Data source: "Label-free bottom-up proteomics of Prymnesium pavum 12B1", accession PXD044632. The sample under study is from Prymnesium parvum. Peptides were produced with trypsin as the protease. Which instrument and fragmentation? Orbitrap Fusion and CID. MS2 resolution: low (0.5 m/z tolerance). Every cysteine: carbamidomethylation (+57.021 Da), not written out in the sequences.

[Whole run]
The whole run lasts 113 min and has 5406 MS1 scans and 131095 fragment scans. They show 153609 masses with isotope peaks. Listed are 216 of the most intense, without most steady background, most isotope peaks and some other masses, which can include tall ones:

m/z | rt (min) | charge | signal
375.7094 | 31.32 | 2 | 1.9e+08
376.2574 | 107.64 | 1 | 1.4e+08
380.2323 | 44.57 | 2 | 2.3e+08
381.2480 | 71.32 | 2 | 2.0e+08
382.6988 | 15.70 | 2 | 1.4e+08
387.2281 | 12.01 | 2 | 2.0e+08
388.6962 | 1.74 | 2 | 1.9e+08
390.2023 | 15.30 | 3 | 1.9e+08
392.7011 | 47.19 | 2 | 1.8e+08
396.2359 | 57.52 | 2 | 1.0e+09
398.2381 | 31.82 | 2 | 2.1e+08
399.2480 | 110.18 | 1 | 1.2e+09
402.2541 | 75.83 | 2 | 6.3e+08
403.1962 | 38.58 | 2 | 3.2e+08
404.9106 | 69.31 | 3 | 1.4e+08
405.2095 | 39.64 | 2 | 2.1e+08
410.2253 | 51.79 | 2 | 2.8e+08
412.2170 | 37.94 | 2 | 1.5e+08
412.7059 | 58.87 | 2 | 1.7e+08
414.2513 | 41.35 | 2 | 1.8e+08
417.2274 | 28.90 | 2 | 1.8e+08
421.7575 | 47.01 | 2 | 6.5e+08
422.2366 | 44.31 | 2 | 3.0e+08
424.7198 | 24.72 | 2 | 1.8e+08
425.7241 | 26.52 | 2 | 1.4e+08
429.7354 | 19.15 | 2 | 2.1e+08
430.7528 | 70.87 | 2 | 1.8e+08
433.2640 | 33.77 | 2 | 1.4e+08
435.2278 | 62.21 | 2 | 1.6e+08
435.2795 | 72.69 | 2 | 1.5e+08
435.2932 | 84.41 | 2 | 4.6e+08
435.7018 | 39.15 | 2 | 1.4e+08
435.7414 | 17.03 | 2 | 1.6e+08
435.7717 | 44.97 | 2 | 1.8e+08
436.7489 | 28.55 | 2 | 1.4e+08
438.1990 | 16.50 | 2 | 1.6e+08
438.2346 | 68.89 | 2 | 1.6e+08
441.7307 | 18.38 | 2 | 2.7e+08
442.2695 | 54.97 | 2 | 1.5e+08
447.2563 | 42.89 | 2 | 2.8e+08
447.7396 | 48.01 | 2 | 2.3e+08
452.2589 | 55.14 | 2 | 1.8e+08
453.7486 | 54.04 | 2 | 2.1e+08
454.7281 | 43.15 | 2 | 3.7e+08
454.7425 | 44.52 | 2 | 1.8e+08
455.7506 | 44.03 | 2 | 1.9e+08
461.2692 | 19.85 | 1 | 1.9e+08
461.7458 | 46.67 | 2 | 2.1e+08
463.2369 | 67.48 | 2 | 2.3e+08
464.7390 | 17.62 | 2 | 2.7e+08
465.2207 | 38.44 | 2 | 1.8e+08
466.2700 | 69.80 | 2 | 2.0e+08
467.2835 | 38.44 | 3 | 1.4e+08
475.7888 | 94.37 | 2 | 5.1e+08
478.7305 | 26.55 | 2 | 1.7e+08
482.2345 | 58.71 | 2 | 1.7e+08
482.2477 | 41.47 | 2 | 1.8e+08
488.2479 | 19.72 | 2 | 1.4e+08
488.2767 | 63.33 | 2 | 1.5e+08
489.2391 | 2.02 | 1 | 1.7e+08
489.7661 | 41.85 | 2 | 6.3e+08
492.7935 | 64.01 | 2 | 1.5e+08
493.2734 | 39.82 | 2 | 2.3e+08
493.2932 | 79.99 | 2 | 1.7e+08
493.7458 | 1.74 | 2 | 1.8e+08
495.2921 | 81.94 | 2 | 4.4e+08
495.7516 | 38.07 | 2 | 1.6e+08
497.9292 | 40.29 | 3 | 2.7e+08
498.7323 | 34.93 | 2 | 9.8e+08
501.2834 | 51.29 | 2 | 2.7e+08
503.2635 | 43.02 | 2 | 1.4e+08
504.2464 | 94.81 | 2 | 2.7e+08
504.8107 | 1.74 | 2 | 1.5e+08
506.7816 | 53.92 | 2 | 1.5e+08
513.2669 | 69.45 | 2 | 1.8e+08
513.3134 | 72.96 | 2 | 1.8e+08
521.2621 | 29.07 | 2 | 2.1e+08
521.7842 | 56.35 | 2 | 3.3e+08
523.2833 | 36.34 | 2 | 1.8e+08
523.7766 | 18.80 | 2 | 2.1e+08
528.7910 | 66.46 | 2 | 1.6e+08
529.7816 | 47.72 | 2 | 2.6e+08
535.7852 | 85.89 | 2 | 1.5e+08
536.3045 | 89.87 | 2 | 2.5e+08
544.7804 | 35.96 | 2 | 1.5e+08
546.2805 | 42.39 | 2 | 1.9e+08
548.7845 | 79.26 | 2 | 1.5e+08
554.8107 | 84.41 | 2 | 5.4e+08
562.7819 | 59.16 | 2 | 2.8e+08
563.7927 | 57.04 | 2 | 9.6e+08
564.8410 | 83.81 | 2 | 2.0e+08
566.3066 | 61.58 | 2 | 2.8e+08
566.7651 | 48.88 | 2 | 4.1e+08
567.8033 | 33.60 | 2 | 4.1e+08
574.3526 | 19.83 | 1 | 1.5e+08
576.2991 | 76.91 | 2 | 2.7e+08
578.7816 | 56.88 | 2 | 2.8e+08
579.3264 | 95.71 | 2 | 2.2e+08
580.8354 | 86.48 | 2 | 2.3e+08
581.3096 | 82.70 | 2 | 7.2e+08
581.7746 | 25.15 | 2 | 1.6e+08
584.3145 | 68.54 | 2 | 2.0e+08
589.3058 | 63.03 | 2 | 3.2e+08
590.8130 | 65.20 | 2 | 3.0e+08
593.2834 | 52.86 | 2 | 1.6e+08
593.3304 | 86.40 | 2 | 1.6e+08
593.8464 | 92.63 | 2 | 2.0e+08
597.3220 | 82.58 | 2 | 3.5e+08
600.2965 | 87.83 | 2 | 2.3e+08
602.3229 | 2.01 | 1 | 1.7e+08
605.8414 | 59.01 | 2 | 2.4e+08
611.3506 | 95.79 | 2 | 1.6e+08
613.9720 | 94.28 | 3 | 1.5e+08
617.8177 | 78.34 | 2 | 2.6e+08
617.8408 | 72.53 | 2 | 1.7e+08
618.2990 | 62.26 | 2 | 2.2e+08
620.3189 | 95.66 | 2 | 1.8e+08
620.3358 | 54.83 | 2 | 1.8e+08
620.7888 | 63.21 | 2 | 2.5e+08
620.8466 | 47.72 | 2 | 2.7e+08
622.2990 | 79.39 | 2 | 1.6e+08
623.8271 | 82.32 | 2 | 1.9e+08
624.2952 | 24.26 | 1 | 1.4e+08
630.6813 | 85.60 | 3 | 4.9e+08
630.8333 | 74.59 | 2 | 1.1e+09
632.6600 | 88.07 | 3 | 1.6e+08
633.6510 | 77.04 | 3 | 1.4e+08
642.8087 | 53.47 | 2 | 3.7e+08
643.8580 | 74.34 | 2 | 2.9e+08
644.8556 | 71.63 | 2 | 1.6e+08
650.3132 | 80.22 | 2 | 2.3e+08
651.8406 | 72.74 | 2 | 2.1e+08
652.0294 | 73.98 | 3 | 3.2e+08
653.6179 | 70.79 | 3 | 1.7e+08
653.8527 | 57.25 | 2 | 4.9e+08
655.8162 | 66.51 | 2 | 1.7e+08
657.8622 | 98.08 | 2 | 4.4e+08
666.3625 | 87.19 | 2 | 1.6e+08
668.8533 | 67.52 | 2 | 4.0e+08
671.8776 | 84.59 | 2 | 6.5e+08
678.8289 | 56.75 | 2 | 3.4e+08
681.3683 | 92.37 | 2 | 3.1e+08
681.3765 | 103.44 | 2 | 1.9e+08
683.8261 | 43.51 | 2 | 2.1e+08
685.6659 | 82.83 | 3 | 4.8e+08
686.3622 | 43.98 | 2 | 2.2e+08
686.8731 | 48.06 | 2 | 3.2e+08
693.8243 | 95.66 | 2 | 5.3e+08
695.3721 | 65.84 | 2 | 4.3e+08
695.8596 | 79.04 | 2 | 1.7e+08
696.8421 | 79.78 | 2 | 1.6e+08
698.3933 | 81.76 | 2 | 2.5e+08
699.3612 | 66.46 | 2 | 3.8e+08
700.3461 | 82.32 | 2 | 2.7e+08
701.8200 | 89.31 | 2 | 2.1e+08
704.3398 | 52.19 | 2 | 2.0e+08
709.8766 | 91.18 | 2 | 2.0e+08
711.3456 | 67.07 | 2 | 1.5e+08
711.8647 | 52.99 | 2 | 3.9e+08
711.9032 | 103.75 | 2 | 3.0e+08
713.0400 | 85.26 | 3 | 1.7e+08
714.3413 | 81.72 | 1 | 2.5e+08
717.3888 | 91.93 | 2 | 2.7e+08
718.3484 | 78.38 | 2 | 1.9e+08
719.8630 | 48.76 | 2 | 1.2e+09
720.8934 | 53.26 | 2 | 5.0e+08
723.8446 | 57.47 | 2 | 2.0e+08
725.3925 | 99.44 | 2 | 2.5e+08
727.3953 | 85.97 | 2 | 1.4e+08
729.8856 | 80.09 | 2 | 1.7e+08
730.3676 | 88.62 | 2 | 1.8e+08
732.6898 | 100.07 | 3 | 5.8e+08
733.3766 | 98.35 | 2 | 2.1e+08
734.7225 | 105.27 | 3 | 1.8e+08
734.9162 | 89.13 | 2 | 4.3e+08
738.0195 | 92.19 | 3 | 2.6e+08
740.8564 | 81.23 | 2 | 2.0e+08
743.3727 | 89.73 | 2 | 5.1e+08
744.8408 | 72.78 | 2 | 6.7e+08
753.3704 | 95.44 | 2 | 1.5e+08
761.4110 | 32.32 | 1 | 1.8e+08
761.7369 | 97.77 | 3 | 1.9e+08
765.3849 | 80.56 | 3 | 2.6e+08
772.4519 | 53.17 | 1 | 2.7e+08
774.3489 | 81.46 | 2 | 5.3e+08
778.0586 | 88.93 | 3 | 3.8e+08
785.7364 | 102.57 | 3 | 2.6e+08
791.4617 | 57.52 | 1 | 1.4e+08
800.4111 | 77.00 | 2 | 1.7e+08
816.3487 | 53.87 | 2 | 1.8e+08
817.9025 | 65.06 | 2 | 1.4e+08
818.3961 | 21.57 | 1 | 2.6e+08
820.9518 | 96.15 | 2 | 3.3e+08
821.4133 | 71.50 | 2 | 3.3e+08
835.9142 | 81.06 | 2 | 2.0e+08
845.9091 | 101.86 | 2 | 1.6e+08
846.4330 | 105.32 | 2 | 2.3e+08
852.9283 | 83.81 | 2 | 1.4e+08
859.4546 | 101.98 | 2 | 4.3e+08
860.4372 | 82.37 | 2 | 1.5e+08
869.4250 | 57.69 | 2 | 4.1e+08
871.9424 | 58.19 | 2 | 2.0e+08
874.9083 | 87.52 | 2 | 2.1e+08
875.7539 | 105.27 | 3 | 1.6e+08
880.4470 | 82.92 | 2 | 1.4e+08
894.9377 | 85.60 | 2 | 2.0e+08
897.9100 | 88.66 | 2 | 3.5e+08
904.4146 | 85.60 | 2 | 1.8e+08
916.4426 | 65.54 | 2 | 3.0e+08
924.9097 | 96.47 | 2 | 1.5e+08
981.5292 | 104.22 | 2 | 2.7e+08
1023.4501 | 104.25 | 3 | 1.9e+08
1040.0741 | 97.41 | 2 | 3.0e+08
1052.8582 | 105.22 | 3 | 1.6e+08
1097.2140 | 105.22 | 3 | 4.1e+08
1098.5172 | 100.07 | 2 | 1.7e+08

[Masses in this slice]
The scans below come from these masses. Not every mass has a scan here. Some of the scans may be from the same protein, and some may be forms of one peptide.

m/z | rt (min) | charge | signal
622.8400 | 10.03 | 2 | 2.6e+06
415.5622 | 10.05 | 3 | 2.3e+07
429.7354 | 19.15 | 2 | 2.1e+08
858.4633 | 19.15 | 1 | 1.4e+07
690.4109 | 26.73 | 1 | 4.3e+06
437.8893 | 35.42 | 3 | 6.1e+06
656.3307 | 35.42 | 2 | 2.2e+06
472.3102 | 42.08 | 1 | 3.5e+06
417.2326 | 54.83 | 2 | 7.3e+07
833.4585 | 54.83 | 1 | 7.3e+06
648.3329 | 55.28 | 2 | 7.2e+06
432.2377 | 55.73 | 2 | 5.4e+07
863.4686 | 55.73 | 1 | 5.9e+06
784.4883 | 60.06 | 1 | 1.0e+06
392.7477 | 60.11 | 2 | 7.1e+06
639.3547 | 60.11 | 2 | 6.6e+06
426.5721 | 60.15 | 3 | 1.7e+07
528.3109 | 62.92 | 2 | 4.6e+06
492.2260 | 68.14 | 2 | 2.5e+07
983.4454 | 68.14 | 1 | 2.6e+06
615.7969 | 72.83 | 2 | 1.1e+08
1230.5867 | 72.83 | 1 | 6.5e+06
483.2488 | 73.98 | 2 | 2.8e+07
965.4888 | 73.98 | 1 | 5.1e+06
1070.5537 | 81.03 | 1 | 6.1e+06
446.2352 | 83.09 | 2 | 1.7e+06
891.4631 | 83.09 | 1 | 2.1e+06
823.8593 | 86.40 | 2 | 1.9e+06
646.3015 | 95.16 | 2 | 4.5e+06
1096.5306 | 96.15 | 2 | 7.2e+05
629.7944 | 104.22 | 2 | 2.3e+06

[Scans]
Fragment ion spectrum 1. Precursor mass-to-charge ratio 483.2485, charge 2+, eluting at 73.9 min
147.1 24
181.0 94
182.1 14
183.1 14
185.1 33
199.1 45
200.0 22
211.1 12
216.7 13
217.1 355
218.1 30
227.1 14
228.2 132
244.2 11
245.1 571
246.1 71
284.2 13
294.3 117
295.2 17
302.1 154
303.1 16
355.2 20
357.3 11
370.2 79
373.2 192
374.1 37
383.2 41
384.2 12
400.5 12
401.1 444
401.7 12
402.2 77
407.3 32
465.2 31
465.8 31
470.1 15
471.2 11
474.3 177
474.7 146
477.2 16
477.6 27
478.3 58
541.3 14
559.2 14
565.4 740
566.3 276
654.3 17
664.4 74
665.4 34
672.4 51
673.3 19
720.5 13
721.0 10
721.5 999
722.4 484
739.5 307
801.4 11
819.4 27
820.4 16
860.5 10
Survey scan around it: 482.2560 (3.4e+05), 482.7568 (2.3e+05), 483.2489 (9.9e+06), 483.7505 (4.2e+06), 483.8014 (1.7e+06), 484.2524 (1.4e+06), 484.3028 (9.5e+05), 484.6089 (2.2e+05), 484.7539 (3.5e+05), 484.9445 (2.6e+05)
Possible identities:
- DEGVSAIFK	confident
Protein: a variant or close relative of ADP/ATP translocase (E6Y2P6)
What each peak is:
721.5 → y7
565.4 → y5
245.1 → b2
722.4 → y7 M+1
401.1 → b4
217.1 → a2
566.3 → y5 M+1
373.2 → a4
474.3 → precursor-H2O++
302.1 → b3
294.3 → y2
664.4 → y6
478.3 → y4
672.4 → b7
383.2 → b4-H2O
665.4 → y6 M+1
407.3 → y3
819.4 → b8
147.1 → y1
673.3 → b7 M+1
820.4 → b8 M+1
384.2 → b4-H2O M+1

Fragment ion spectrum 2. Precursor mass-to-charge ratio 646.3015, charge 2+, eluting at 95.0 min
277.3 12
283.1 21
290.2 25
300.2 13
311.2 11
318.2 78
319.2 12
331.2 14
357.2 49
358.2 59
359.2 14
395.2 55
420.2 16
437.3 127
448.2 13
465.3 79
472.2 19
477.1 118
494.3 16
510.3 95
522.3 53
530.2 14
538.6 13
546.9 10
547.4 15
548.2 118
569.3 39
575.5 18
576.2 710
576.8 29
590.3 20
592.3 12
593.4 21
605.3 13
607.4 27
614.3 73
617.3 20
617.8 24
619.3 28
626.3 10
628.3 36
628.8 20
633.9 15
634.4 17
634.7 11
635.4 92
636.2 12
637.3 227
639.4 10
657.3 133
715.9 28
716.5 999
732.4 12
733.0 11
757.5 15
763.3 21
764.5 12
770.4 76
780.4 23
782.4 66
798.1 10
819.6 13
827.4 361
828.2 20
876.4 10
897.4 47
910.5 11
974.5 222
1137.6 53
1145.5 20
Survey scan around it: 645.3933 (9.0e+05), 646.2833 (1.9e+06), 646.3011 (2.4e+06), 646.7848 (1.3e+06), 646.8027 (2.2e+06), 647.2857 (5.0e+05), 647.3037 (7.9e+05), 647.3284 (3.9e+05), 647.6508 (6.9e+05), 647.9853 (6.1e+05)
Possible identities:
- GPYFGLFDTM[Oxidation]K	confident
Protein: ADP/ATP translocase (E6Y2P6)
What each peak is:
827.4 → y7
637.3 → precursor-H2O++
974.5 → y8
657.3 → y5
437.3 → a4
510.3 → y4
635.4 → b6
465.3 → b4
318.2 → b3
770.4 → y6
782.4 → b7
395.2 → y3
1137.6 → y9
522.3 → b5
897.4 → b8
569.3 → y9++
607.4 → a6
290.2 → a3
617.8 → y10++
617.3 → b6-H2O
636.2 → b6 M+1

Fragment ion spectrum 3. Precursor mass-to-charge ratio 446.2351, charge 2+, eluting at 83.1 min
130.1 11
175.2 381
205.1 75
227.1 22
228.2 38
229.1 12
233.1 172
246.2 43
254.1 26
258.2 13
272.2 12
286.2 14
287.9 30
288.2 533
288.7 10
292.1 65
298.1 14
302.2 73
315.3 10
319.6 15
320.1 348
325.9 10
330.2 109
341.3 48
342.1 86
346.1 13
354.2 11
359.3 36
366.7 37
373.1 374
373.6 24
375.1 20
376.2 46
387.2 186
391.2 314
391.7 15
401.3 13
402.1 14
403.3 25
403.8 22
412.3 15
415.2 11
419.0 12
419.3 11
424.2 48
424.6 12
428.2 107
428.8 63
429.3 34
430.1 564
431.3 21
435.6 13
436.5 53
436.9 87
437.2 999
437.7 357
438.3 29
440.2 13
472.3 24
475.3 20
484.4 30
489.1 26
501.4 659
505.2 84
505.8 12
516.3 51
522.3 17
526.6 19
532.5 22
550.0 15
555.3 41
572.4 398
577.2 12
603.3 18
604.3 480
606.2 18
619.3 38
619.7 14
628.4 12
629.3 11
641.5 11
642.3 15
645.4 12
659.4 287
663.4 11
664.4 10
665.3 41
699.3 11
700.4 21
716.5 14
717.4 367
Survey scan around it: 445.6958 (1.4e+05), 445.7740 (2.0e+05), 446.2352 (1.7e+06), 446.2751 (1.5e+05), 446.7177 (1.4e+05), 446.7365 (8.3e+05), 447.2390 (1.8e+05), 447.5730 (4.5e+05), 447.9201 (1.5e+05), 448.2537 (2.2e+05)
Possible identities:
- [Formyl]-GFSANVLR	probable
Protein: a variant or close relative of ADP/ATP translocase (E6Y2P6)
What each peak is:
437.2 → precursor-H2O++
501.4 → y4
288.2 → y2
604.3 → b6
572.4 → y5
175.2 → y1
373.1 → b4-H2O
717.4 → b7
320.1 → b3
391.2 → b4
659.4 → y6
387.2 → y3
233.1 → b2
330.2 → y6++
505.2 → b5
205.1 → a2
302.2 → b3-H2O
292.1 → a3
555.3 → y5-NH3
484.4 → y4-NH3
403.8 → y7++
700.4 → b7-NH3

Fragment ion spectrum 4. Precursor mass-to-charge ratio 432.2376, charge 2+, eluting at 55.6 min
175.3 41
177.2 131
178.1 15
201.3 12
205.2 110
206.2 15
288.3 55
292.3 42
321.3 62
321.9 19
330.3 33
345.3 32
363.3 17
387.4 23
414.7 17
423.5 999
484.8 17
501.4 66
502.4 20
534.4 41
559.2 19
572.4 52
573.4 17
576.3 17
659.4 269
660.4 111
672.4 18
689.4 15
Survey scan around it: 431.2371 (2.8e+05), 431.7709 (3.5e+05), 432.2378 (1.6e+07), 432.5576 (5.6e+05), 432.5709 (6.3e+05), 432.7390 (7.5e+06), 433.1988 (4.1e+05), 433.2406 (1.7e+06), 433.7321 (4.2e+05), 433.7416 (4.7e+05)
Against scan 3, the neutral mass is about 28.00 Da lighter. The peaks in common include scan 3's y1, y2, y3, y4, y5, y6 and y6++. Moved by the same mass: that scan's b2 to 205.2, b3 to 292.3, b4 to 363.3.
Possible identities:
- GFSANVLR	confident
Protein: a variant or close relative of ADP/ATP translocase (E6Y2P6)
What each peak is:
423.5 → precursor-H2O++
659.4 → y6
177.2 → a2
660.4 → y6 M+1
205.2 → b2
501.4 → y4
321.3 → y6-H2O++
288.3 → y2
572.4 → y5
292.3 → b3
175.3 → y1
330.3 → y6++
345.3 → b4-H2O
387.4 → y3
502.4 → y4 M+1
363.3 → b4
573.4 → y5 M+1

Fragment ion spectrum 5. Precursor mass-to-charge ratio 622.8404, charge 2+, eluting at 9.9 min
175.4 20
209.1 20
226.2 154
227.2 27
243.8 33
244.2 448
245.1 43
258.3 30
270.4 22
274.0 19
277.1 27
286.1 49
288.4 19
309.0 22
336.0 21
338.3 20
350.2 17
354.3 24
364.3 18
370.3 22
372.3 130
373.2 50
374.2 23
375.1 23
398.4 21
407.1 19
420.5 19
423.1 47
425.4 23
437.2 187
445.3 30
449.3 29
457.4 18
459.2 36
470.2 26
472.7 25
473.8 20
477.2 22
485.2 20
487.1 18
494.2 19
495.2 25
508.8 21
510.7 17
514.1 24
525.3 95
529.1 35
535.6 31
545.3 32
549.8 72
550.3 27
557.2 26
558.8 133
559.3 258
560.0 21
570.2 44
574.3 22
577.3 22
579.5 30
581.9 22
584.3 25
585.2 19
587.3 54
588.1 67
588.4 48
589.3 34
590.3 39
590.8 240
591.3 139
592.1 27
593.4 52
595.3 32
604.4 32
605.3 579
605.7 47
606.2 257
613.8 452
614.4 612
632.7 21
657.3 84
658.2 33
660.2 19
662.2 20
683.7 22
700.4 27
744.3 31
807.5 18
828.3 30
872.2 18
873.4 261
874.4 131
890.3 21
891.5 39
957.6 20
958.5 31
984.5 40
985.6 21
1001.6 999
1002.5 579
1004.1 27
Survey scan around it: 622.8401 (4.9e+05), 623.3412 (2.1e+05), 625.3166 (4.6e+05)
Possible identities:
- RLQMQSEKPK	confident
Protein: ADP/ATP translocase (E6Y2P6)
What each peak is:
1001.6 → b8
1002.5 → b8 M+1
613.8 → precursor-H2O++
244.2 → y2
873.4 → b7
437.2 → b7++
226.2 → y2-H2O
874.4 → b7 M+1
372.3 → y3
657.3 → b5
984.5 → b8-NH3
658.2 → b5 M+1
958.5 → y8-NH3
354.3 → y3-H2O
370.3 → a3
985.6 → b8-NH3 M+1
398.4 → b3
957.6 → y8-H2O

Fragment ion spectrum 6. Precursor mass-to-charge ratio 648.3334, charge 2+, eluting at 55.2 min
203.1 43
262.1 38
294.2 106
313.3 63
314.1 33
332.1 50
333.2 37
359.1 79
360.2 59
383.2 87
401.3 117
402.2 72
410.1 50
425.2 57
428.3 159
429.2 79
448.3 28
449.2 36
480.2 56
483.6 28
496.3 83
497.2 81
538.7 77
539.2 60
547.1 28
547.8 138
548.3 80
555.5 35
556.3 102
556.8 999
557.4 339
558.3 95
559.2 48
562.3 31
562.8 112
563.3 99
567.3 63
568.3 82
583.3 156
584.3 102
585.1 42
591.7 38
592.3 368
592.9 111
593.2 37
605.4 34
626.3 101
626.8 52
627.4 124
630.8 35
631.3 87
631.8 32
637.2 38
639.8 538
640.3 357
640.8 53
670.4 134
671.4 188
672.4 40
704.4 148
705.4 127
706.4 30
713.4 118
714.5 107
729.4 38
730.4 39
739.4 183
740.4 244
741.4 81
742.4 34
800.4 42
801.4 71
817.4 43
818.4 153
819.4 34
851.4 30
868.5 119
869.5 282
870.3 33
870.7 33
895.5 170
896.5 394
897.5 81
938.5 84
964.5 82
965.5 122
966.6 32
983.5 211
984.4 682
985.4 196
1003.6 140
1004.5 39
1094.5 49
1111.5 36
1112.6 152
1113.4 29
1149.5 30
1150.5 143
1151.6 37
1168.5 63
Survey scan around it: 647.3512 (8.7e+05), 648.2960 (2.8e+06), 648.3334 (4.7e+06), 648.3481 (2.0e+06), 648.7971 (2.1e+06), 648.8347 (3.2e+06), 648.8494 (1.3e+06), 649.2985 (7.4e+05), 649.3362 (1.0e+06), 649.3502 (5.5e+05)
Possible identities:
- IAKDEGVSAMFK	confident
Protein: ADP/ATP translocase (E6Y2P6)
What each peak is:
984.4 → b10-H2O
639.8 → precursor-H2O++
557.4 → b5
983.5 → y9
985.4 → b10-H2O M+1
739.4 → y7
428.3 → b4
583.3 → y5
868.5 → y8
713.4 → b7
294.2 → y2
556.3 → y10++
558.3 → b5 M+1
496.3 → y4
313.3 → b3
539.2 → b5-H2O
425.2 → y3
1094.5 → y10-NH3
800.4 → b8
1111.5 → y10
1149.5 → b11

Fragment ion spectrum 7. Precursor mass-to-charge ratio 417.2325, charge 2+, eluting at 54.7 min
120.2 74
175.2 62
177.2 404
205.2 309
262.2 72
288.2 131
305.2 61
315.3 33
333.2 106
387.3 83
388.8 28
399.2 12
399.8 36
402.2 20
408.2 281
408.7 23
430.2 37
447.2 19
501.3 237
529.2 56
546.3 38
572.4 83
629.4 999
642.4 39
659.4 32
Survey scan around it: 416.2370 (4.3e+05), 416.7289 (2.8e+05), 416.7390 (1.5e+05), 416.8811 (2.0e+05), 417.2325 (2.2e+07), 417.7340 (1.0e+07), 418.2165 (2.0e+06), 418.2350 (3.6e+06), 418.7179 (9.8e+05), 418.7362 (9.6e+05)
Possible identities:
- GFGANVLR	confident
Protein: ADP/ATP translocase (E6Y2P6)
What each peak is:
629.4 → y6
177.2 → a2
205.2 → b2
408.2 → precursor-H2O++
501.3 → y4
288.2 → y2
333.2 → b4
387.3 → y3
572.4 → y5
120.2 → imm. F
262.2 → b3
175.2 → y1
305.2 → a4
529.2 → b6-NH3
642.4 → b7-NH3
546.3 → b6
430.2 → b5-NH3
659.4 → b7
388.8 → y7++
447.2 → b5

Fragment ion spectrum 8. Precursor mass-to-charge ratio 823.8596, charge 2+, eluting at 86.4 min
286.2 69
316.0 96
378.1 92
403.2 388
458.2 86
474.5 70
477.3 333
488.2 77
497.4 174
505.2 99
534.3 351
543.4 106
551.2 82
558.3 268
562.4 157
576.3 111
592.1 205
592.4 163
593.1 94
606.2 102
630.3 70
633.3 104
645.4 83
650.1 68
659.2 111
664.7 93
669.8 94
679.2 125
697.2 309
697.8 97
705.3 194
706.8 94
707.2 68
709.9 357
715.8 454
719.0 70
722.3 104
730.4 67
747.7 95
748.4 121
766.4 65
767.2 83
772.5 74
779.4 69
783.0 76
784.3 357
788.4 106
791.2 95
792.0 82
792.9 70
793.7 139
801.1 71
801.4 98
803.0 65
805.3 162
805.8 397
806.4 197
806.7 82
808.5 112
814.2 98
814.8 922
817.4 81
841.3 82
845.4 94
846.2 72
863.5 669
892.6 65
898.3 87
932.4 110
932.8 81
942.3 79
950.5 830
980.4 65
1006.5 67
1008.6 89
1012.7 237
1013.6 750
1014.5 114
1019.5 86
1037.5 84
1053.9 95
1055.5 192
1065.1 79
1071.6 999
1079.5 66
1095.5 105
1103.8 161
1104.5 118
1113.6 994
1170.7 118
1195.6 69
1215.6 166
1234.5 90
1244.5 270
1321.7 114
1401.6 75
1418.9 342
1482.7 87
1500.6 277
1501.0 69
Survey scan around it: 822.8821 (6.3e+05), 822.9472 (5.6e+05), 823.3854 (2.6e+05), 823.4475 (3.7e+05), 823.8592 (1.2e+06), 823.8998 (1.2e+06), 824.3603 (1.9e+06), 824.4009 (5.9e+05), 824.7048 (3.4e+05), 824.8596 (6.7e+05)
Possible identities:
- SEWMYSGTLDCAVK	confident
Protein: ADP/ATP translocase (E6Y2P6)
What each peak is:
1113.6 → y10
814.8 → precursor-H2O++
950.5 → y9
863.5 → y8
715.8 → y12++
403.2 → b3
784.3 → b6
534.3 → b4
477.3 → y4
697.2 → b5
1500.6 → b13
1244.5 → y11
806.4 → y7
705.3 → y6
1055.5 → b9
592.4 → y5
679.2 → b5-H2O
788.4 → y7-H2O
845.4 → y8-H2O
1482.7 → b13-H2O
1037.5 → b9-H2O
841.3 → b7
942.3 → b8
1401.6 → b12
766.4 → b6-H2O

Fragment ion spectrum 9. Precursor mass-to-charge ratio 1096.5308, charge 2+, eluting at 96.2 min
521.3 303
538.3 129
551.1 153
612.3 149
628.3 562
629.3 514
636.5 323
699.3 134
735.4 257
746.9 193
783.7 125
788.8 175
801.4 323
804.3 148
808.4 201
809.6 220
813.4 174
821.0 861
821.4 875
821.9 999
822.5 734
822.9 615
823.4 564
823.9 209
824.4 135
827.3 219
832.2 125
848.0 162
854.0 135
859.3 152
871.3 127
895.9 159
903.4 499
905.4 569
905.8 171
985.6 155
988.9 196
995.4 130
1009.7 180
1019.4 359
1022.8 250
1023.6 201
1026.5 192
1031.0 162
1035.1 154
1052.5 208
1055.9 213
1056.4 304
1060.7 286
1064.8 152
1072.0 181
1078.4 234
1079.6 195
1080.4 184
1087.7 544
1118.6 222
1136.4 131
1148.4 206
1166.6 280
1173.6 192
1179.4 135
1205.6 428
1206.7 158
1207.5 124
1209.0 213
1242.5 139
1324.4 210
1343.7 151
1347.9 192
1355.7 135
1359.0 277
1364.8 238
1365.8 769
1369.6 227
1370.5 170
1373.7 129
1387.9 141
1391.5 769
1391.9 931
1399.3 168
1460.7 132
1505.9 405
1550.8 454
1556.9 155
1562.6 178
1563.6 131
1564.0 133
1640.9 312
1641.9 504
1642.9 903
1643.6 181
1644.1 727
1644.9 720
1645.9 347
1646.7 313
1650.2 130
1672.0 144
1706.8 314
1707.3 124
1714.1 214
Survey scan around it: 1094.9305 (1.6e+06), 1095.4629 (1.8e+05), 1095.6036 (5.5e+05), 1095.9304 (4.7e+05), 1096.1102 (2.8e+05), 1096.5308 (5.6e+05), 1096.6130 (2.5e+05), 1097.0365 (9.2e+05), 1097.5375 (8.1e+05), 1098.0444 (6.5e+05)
Possible identities:
- LASDVGSGNPQFNGLVDCLTK	confident
Protein: ADP/ATP translocase (E6Y2P6)
What each peak is:
1391.9 → y12
905.4 → y8
1087.7 → precursor-H2O++
903.4 → y17++
1505.9 → y13
1019.4 → y9
636.5 → y5
801.4 → b9
1706.8 → y16
521.3 → y4
1166.6 → y10
735.4 → y6
1173.6 → b12
1026.5 → b11
1562.6 → y14
1556.9 → b16
612.3 → b7-H2O
854.0 → y16++
1563.6 → y14 M+1
1373.7 → y12-H2O

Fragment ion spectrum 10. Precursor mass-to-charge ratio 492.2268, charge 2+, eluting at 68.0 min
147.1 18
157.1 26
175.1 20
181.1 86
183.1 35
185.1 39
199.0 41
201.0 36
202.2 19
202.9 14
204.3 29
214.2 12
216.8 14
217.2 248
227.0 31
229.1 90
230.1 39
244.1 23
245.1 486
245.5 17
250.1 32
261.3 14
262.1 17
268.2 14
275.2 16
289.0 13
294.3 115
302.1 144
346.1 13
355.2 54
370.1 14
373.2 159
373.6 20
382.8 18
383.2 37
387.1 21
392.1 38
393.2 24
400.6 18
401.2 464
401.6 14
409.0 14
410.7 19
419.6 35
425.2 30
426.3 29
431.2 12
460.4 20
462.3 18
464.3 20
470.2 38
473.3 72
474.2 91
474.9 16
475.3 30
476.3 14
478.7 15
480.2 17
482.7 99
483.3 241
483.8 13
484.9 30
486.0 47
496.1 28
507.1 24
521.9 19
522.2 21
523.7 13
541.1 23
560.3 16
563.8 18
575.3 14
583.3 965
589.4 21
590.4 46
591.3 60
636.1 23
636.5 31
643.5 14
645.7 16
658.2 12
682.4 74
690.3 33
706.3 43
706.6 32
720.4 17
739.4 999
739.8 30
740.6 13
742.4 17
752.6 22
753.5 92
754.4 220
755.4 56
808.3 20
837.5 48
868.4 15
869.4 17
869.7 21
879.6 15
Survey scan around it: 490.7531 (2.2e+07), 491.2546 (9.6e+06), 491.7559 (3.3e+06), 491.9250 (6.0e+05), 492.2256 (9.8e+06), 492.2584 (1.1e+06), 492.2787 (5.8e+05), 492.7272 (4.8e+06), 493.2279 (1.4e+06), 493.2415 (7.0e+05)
Against scan 6, this peptide measures about 312.21 Da lighter. Recurring here: scan 6's y2, y3, y5 and y7. Moved by the same mass: scan 6's b5 to 245.1 (b2 here), b7 to 401.2 (b4 here), b11 to 837.5 (b8 here).
Possible identities:
- DEGVSAMFK	confident
Protein: ADP/ATP translocase (E6Y2P6)
What each peak is:
739.4 → y7
583.3 → y5
245.1 → b2
401.2 → b4
217.2 → a2
483.3 → precursor-H2O++
373.2 → a4
302.1 → b3
294.3 → y2
682.4 → y6
837.5 → b8
470.2 → b5-H2O
383.2 → b4-H2O
690.3 → b7
227.0 → b2-H2O
425.2 → y3

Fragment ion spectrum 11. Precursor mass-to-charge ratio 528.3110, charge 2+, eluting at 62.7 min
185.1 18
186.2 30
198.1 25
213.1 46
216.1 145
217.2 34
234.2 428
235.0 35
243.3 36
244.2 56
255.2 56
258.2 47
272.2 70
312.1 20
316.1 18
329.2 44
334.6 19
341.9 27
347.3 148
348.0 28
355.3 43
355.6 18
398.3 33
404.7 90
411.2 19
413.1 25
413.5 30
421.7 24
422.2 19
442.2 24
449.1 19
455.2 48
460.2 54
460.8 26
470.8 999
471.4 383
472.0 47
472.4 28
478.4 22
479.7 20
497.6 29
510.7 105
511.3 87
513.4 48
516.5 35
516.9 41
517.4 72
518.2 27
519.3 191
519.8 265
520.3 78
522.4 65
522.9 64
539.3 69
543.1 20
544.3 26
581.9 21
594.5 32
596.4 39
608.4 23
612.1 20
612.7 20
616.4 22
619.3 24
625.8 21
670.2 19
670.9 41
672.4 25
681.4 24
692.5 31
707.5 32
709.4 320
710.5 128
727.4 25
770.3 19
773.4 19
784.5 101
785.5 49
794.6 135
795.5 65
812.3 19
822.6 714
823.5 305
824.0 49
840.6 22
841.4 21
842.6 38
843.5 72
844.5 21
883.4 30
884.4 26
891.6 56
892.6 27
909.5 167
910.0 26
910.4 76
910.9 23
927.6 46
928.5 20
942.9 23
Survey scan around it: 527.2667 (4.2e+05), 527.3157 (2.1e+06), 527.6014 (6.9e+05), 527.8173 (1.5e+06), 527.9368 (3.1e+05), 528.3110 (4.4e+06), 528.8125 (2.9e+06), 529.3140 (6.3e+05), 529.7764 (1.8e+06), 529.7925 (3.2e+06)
Possible identities:
- DRGPLGLISK	confident
Protein: a variant or close relative of ADP/ATP translocase (E6Y2P6)
What each peak is:
470.8 → y9++
822.6 → b8
234.2 → y2
709.4 → b7
823.5 → b8 M+1
519.3 → precursor-H2O++
909.5 → b9
347.3 → y3
216.1 → y2-H2O
784.5 → y8
511.3 → a5
517.4 → y5
272.2 → b2
539.3 → b5
244.2 → a2
255.2 → b2-NH3
891.6 → b9-H2O
785.5 → y8 M+1
329.2 → b3
692.5 → b7-NH3
518.2 → y5 M+1
727.4 → y7
312.1 → b3-NH3

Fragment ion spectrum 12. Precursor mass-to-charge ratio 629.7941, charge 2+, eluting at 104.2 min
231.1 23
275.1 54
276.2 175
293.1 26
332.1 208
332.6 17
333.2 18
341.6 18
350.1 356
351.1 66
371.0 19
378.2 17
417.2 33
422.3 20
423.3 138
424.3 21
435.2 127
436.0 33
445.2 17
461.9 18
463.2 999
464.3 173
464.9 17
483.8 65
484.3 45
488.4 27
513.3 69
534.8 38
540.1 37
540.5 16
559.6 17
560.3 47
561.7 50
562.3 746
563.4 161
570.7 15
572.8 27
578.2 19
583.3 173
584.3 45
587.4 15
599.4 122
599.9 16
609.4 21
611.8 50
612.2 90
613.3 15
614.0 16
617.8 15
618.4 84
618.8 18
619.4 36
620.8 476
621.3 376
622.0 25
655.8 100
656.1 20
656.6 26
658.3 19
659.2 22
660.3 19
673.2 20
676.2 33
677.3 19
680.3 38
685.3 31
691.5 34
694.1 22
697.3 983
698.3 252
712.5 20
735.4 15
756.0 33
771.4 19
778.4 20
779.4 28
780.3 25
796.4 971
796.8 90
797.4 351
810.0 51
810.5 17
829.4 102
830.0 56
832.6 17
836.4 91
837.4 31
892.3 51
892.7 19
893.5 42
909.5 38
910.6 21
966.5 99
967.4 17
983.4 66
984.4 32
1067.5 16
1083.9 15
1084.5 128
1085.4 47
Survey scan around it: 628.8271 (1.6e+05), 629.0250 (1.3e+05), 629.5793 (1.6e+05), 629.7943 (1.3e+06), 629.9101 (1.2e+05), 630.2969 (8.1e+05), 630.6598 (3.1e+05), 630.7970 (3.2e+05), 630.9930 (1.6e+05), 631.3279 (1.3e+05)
Possible identities:
- [Formyl]-YTGIVNCFTR	probable
Protein: ADP/ATP translocase (E6Y2P6)
What each peak is:
463.2 → b4
697.3 → y5
796.4 → y6
562.3 → b5
620.8 → precursor-H2O++
350.1 → b3
698.3 → y5 M+1
332.1 → b3-H2O
276.2 → y2
464.3 → b4 M+1
583.3 → y4
563.4 → b5 M+1
423.3 → y3
1084.5 → b9
435.2 → a4
966.5 → y8
836.4 → b7
351.1 → b3 M+1
983.4 → b8
483.8 → y8++
275.1 → b2-H2O
1085.4 → b9 M+1
584.3 → y4 M+1
680.3 → y5-NH3
909.5 → y7
984.4 → b8 M+1
837.4 → b7 M+1
779.4 → y6-NH3
293.1 → b2
910.6 → y7 M+1
424.3 → y3 M+1
967.4 → y8 M+1

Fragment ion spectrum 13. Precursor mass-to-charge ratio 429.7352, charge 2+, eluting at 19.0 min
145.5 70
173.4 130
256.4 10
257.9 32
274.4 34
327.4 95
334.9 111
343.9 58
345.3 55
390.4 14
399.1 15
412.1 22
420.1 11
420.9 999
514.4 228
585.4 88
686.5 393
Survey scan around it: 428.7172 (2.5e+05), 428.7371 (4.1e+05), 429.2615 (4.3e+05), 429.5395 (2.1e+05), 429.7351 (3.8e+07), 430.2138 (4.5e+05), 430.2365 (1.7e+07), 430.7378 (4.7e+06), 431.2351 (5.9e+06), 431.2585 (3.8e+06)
Possible identities:
- TATAPIER	probable
Protein: ADP/ATP translocase (E6Y2P6)
What each peak is:
420.9 → precursor-H2O++
686.5 → y6
514.4 → y4
334.9 → y6-H2O++
585.4 → y5
343.9 → y6++
345.3 → b4
257.9 → y4++

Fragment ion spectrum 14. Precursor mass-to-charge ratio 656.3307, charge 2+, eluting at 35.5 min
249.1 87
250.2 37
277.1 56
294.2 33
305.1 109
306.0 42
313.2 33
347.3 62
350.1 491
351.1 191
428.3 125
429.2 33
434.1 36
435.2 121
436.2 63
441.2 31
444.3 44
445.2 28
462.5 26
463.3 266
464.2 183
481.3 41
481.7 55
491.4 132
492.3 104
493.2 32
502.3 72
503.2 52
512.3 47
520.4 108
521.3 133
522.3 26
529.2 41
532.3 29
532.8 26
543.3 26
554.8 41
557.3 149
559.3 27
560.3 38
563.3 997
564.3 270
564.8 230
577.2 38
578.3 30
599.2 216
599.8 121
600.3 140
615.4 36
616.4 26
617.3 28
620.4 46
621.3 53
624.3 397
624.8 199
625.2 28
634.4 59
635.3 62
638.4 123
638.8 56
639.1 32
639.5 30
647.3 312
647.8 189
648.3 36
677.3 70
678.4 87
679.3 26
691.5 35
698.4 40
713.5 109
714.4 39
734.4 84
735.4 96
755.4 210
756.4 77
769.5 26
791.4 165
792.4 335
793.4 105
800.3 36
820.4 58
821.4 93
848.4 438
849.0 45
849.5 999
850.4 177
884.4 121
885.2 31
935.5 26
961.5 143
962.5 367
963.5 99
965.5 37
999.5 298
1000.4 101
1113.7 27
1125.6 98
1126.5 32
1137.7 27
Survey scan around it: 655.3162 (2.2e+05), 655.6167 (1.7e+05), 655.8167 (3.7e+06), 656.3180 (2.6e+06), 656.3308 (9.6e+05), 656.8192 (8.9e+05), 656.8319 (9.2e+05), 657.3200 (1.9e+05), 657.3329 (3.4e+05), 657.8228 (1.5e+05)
Against scan 6, the neutral mass is about 15.99 Da heavier. Recurring here: scan 6's b3, b4, b5, b7, b8 and y2. Shifted by that mass: scan 6's y3 to 441.2, y4 to 512.3, y5 to 599.2, y7 to 755.4, y8 to 884.4.
Possible identities:
- IAKDEGVSAM[Oxidation]FK	confident
Protein: ADP/ATP translocase (E6Y2P6)
What each peak is:
350.1 → y6++
647.3 → precursor-H2O++
999.5 → y9
599.2 → y5
755.4 → y7
557.3 → b5
428.3 → b4
884.4 → y8
599.8 → y11++
713.5 → b7
756.4 → y7 M+1
277.1 → y2-NH3
512.3 → y4
529.2 → a5
698.4 → y6
714.4 → b7 M+1
800.3 → b8
294.2 → y2
313.2 → b3
429.2 → b4 M+1
441.2 → y3

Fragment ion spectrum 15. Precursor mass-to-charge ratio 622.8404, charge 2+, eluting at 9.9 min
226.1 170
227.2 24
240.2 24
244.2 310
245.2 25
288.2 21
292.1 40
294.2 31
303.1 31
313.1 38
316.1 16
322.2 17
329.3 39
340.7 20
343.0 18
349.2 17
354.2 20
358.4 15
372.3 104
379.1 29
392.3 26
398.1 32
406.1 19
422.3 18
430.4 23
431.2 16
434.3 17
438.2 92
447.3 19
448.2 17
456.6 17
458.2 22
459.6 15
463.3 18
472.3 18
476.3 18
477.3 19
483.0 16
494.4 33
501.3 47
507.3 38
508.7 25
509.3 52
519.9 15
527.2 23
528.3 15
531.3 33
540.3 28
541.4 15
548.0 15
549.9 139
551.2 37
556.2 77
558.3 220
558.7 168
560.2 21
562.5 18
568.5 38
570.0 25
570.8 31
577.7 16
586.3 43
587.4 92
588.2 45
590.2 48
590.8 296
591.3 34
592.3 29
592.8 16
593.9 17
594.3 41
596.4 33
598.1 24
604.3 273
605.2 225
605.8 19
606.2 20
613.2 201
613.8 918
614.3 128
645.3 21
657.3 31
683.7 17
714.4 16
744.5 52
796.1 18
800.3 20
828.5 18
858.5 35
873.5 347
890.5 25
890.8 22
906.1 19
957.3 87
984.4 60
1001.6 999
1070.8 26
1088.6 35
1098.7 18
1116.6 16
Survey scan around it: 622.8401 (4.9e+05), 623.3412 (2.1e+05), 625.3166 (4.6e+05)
Same precursor as scan 5 and at about the same time. Shared peaks include that scan's b5, b7, b8, y2 and y3.
Possible identities:
- RLQMQSEKPK	confident
Protein: ADP/ATP translocase (E6Y2P6)
What each peak is:
1001.6 → b8
613.8 → precursor-H2O++
873.5 → b7
244.2 → y2
226.1 → y2-H2O
549.9 → b9++
372.3 → y3
744.5 → b6
1088.6 → y9
657.3 → b5
354.2 → y3-H2O

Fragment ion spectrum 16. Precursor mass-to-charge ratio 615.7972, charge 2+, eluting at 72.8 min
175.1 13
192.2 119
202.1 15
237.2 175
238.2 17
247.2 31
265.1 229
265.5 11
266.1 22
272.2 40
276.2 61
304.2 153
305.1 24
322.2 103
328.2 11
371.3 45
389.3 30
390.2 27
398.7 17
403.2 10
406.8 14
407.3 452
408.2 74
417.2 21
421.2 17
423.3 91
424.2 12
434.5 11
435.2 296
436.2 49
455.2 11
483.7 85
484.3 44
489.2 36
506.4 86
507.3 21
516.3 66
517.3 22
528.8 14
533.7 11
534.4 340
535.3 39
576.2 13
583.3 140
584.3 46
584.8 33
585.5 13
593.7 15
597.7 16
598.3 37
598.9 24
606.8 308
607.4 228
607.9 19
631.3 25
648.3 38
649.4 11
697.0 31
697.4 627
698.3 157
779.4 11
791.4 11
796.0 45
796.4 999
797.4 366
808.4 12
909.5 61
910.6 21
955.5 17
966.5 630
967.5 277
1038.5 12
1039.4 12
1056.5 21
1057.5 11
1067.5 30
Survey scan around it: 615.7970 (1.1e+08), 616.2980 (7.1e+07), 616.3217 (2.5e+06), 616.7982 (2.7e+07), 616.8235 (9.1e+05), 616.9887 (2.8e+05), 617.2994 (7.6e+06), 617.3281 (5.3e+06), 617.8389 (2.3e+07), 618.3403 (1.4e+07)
Compared with scan 12, this peptide measures about 27.99 Da lighter. Recurring here: scan 12's y2, y3, y4, y5, y6, y7, y8 and y8++. Shifted by that mass: scan 12's b2 to 265.1, b3 to 322.2, b4 to 435.2, b7 to 808.4, b8 to 955.5.
Possible identities:
- YTGIVNCFTR	confident
Protein: ADP/ATP translocase (E6Y2P6)
What each peak is:
796.4 → y6
966.5 → y8
697.4 → y5
407.3 → a4
797.4 → y6 M+1
534.4 → b5 or y9++
606.8 → precursor-H2O++
435.2 → b4
967.5 → y8 M+1
265.1 → b2
237.2 → a2
698.3 → y5 M+1
304.2 → b3-H2O
583.3 → y4
322.2 → b3
423.3 → y3
506.4 → a5
483.7 → y8++
516.3 → b5-H2O
909.5 → y7
276.2 → y2
436.2 → b4 M+1
584.3 → y4 M+1
648.3 → b6
247.2 → b2-H2O
1067.5 → y9
631.3 → b6-NH3
517.3 → b5-H2O M+1
910.6 → y7 M+1
1056.5 → b9
417.2 → b4-H2O
955.5 → b8
424.2 → y3 M+1
808.4 → b7
649.4 → b6 M+1
1057.5 → b9 M+1

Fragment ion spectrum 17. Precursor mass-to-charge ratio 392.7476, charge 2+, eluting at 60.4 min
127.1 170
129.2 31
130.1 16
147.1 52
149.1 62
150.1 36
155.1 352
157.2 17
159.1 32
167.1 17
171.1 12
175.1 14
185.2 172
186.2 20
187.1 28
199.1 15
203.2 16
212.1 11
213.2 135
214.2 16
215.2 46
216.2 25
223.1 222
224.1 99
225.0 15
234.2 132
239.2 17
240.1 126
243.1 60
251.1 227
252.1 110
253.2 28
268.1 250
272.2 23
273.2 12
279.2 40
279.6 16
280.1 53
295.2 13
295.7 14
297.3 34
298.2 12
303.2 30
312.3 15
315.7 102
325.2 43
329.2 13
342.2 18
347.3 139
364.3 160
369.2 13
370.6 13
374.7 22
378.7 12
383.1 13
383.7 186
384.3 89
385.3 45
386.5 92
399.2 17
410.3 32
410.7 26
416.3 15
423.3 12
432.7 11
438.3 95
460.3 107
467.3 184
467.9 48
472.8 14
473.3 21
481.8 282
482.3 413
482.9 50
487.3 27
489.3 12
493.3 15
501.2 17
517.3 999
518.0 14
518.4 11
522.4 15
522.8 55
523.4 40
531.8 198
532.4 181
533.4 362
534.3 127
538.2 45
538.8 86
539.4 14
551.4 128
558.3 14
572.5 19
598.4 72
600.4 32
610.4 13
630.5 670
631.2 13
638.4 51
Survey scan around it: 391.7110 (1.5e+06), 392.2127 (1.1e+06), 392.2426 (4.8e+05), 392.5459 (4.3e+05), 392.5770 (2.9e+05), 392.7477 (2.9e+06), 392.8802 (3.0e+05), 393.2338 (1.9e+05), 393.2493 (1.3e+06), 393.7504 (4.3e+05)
Relative to scan 11, this peptide measures about 271.13 Da lighter. The peaks in common include that scan's y2, y3 and y5. Moved by the same mass: scan 11's b5 to 268.1 (b3 here), b7 to 438.3 (b5 here), b8 to 551.4 (b6 here), b9 to 638.4 (b7 here).
Possible identities:
- GPLGLISK	confident
Protein: a variant or close relative of ADP/ATP translocase (E6Y2P6)
What each peak is:
517.3 → y5
630.5 → y6
533.4 → b6-H2O
155.1 → b2
268.1 → b3
383.7 → precursor-H2O++
127.1 → a2
364.3 → y7++
347.3 → y3
234.2 → y2
551.4 → b6
534.3 → b6-H2O M+1
240.1 → a3
460.3 → y4
315.7 → y6++
438.3 → b5
147.1 → y1
638.4 → b7
325.2 → b4
523.4 → a6
410.3 → a5
129.2 → y1-H2O

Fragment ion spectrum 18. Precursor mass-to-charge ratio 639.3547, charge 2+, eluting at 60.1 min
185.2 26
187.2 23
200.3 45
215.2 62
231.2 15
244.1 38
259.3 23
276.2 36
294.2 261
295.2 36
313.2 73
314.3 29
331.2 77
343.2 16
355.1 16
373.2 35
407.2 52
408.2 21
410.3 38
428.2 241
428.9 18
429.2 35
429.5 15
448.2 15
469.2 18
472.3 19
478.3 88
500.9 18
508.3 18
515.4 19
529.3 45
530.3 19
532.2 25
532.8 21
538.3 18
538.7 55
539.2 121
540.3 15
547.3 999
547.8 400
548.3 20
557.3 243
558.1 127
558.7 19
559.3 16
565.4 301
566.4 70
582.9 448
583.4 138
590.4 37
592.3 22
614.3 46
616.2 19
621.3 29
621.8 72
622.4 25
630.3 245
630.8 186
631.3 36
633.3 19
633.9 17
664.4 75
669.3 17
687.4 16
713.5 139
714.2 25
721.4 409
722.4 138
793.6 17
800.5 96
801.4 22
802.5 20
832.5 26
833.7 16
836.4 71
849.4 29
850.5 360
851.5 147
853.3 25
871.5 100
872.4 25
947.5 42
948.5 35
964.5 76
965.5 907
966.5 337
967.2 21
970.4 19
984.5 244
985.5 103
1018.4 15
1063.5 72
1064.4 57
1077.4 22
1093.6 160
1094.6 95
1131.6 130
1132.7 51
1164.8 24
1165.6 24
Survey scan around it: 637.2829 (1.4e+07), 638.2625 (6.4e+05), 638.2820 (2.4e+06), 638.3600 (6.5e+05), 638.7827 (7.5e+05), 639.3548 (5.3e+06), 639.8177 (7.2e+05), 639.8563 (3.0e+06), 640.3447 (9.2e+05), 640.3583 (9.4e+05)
Relative to scan 1, this peptide measures about 312.21 Da heavier. Recurring here: scan 1's y2, y3, y4, y5, y6 and y7. Moved by the same mass: that scan's b2 to 557.3 (b5 here), b3 to 614.3 (b6 here), b4 to 713.5 (b7 here), b7 to 984.5 (b10 here), b8 to 1131.6 (b11 here).
Possible identities:
- IAKDEGVSAIFK	confident
Protein: a variant or close relative of ADP/ATP translocase (E6Y2P6)
What each peak is:
547.3 → y10++ or y5-H2O
965.5 → y9
582.9 → y11++
721.4 → y7
850.5 → y8
966.5 → y9 M+1
565.4 → y5
294.2 → y2
630.3 → precursor-H2O++
984.5 → b10
557.3 → b5
428.2 → b4
1093.6 → y10
851.5 → y8 M+1
713.5 → b7
722.4 → y7 M+1
1131.6 → b11
539.2 → b5-H2O
985.5 → b10 M+1
871.5 → b9
800.5 → b8
1094.6 → y10 M+1
478.3 → y4
664.4 → y6
313.2 → b3
566.4 → y5 M+1
407.2 → y3
1132.7 → b11 M+1
614.3 → b6
529.3 → a5
947.5 → y9-H2O
410.3 → b4-H2O
276.2 → y2-H2O
832.5 → y8-H2O
185.2 → b2
872.4 → b9 M+1
1164.8 → y11
801.4 → b8 M+1
833.7 → y8-H2O M+1

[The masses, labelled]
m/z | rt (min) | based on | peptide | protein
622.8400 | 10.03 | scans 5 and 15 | RLQMQSEKPK | ADP/ATP translocase (E6Y2P6)
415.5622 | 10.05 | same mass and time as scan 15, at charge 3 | RLQMQSEKPK | ADP/ATP translocase (E6Y2P6)
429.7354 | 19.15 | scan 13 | TATAPIER | ADP/ATP translocase (E6Y2P6)
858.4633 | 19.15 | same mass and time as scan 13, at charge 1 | TATAPIER | ADP/ATP translocase (E6Y2P6)
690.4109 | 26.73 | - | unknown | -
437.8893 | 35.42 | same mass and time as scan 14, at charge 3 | IAKDEGVSAM[Oxidation]FK | ADP/ATP translocase (E6Y2P6)
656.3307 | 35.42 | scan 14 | IAKDEGVSAM[Oxidation]FK | ADP/ATP translocase (E6Y2P6)
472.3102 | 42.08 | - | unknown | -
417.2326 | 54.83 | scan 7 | GFGANVLR | ADP/ATP translocase (E6Y2P6)
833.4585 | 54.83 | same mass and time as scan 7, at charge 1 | GFGANVLR | ADP/ATP translocase (E6Y2P6)
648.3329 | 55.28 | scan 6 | IAKDEGVSAMFK | ADP/ATP translocase (E6Y2P6)
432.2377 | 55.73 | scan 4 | GFSANVLR | a variant or close relative of ADP/ATP translocase (E6Y2P6)
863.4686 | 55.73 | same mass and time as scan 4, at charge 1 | GFSANVLR | a variant or close relative of ADP/ATP translocase (E6Y2P6)
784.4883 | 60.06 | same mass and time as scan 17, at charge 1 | GPLGLISK | a variant or close relative of ADP/ATP translocase (E6Y2P6)
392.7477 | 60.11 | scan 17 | GPLGLISK | a variant or close relative of ADP/ATP translocase (E6Y2P6)
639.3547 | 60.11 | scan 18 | IAKDEGVSAIFK | a variant or close relative of ADP/ATP translocase (E6Y2P6)
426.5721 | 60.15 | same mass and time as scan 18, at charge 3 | IAKDEGVSAIFK | a variant or close relative of ADP/ATP translocase (E6Y2P6)
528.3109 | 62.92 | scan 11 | DRGPLGLISK | a variant or close relative of ADP/ATP translocase (E6Y2P6)
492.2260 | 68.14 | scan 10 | DEGVSAMFK | ADP/ATP translocase (E6Y2P6)
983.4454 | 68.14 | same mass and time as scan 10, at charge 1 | DEGVSAMFK | ADP/ATP translocase (E6Y2P6)
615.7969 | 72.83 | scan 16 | YTGIVNCFTR | ADP/ATP translocase (E6Y2P6)
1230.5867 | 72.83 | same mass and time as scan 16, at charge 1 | YTGIVNCFTR | ADP/ATP translocase (E6Y2P6)
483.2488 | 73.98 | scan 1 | DEGVSAIFK | a variant or close relative of ADP/ATP translocase (E6Y2P6)
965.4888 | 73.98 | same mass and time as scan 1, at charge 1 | DEGVSAIFK | a variant or close relative of ADP/ATP translocase (E6Y2P6)
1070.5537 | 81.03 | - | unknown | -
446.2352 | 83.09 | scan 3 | [Formyl]-GFSANVLR | a variant or close relative of ADP/ATP translocase (E6Y2P6)
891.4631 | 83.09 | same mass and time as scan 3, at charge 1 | [Formyl]-GFSANVLR | a variant or close relative of ADP/ATP translocase (E6Y2P6)
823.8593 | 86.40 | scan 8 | SEWMYSGTLDCAVK | ADP/ATP translocase (E6Y2P6)
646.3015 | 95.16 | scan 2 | GPYFGLFDTM[Oxidation]K | ADP/ATP translocase (E6Y2P6)
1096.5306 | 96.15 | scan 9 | LASDVGSGNPQFNGLVDCLTK | ADP/ATP translocase (E6Y2P6)
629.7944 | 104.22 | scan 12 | [Formyl]-YTGIVNCFTR | ADP/ATP translocase (E6Y2P6)

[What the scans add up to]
- Scans 1, 2, 3, 4, 5, 6, 7, 8, 9, 10, 11, 12, 13, 14, 15, 16, 17 and 18: 14 peptides of ADP/ATP translocase (E6Y2P6) or of its close relatives.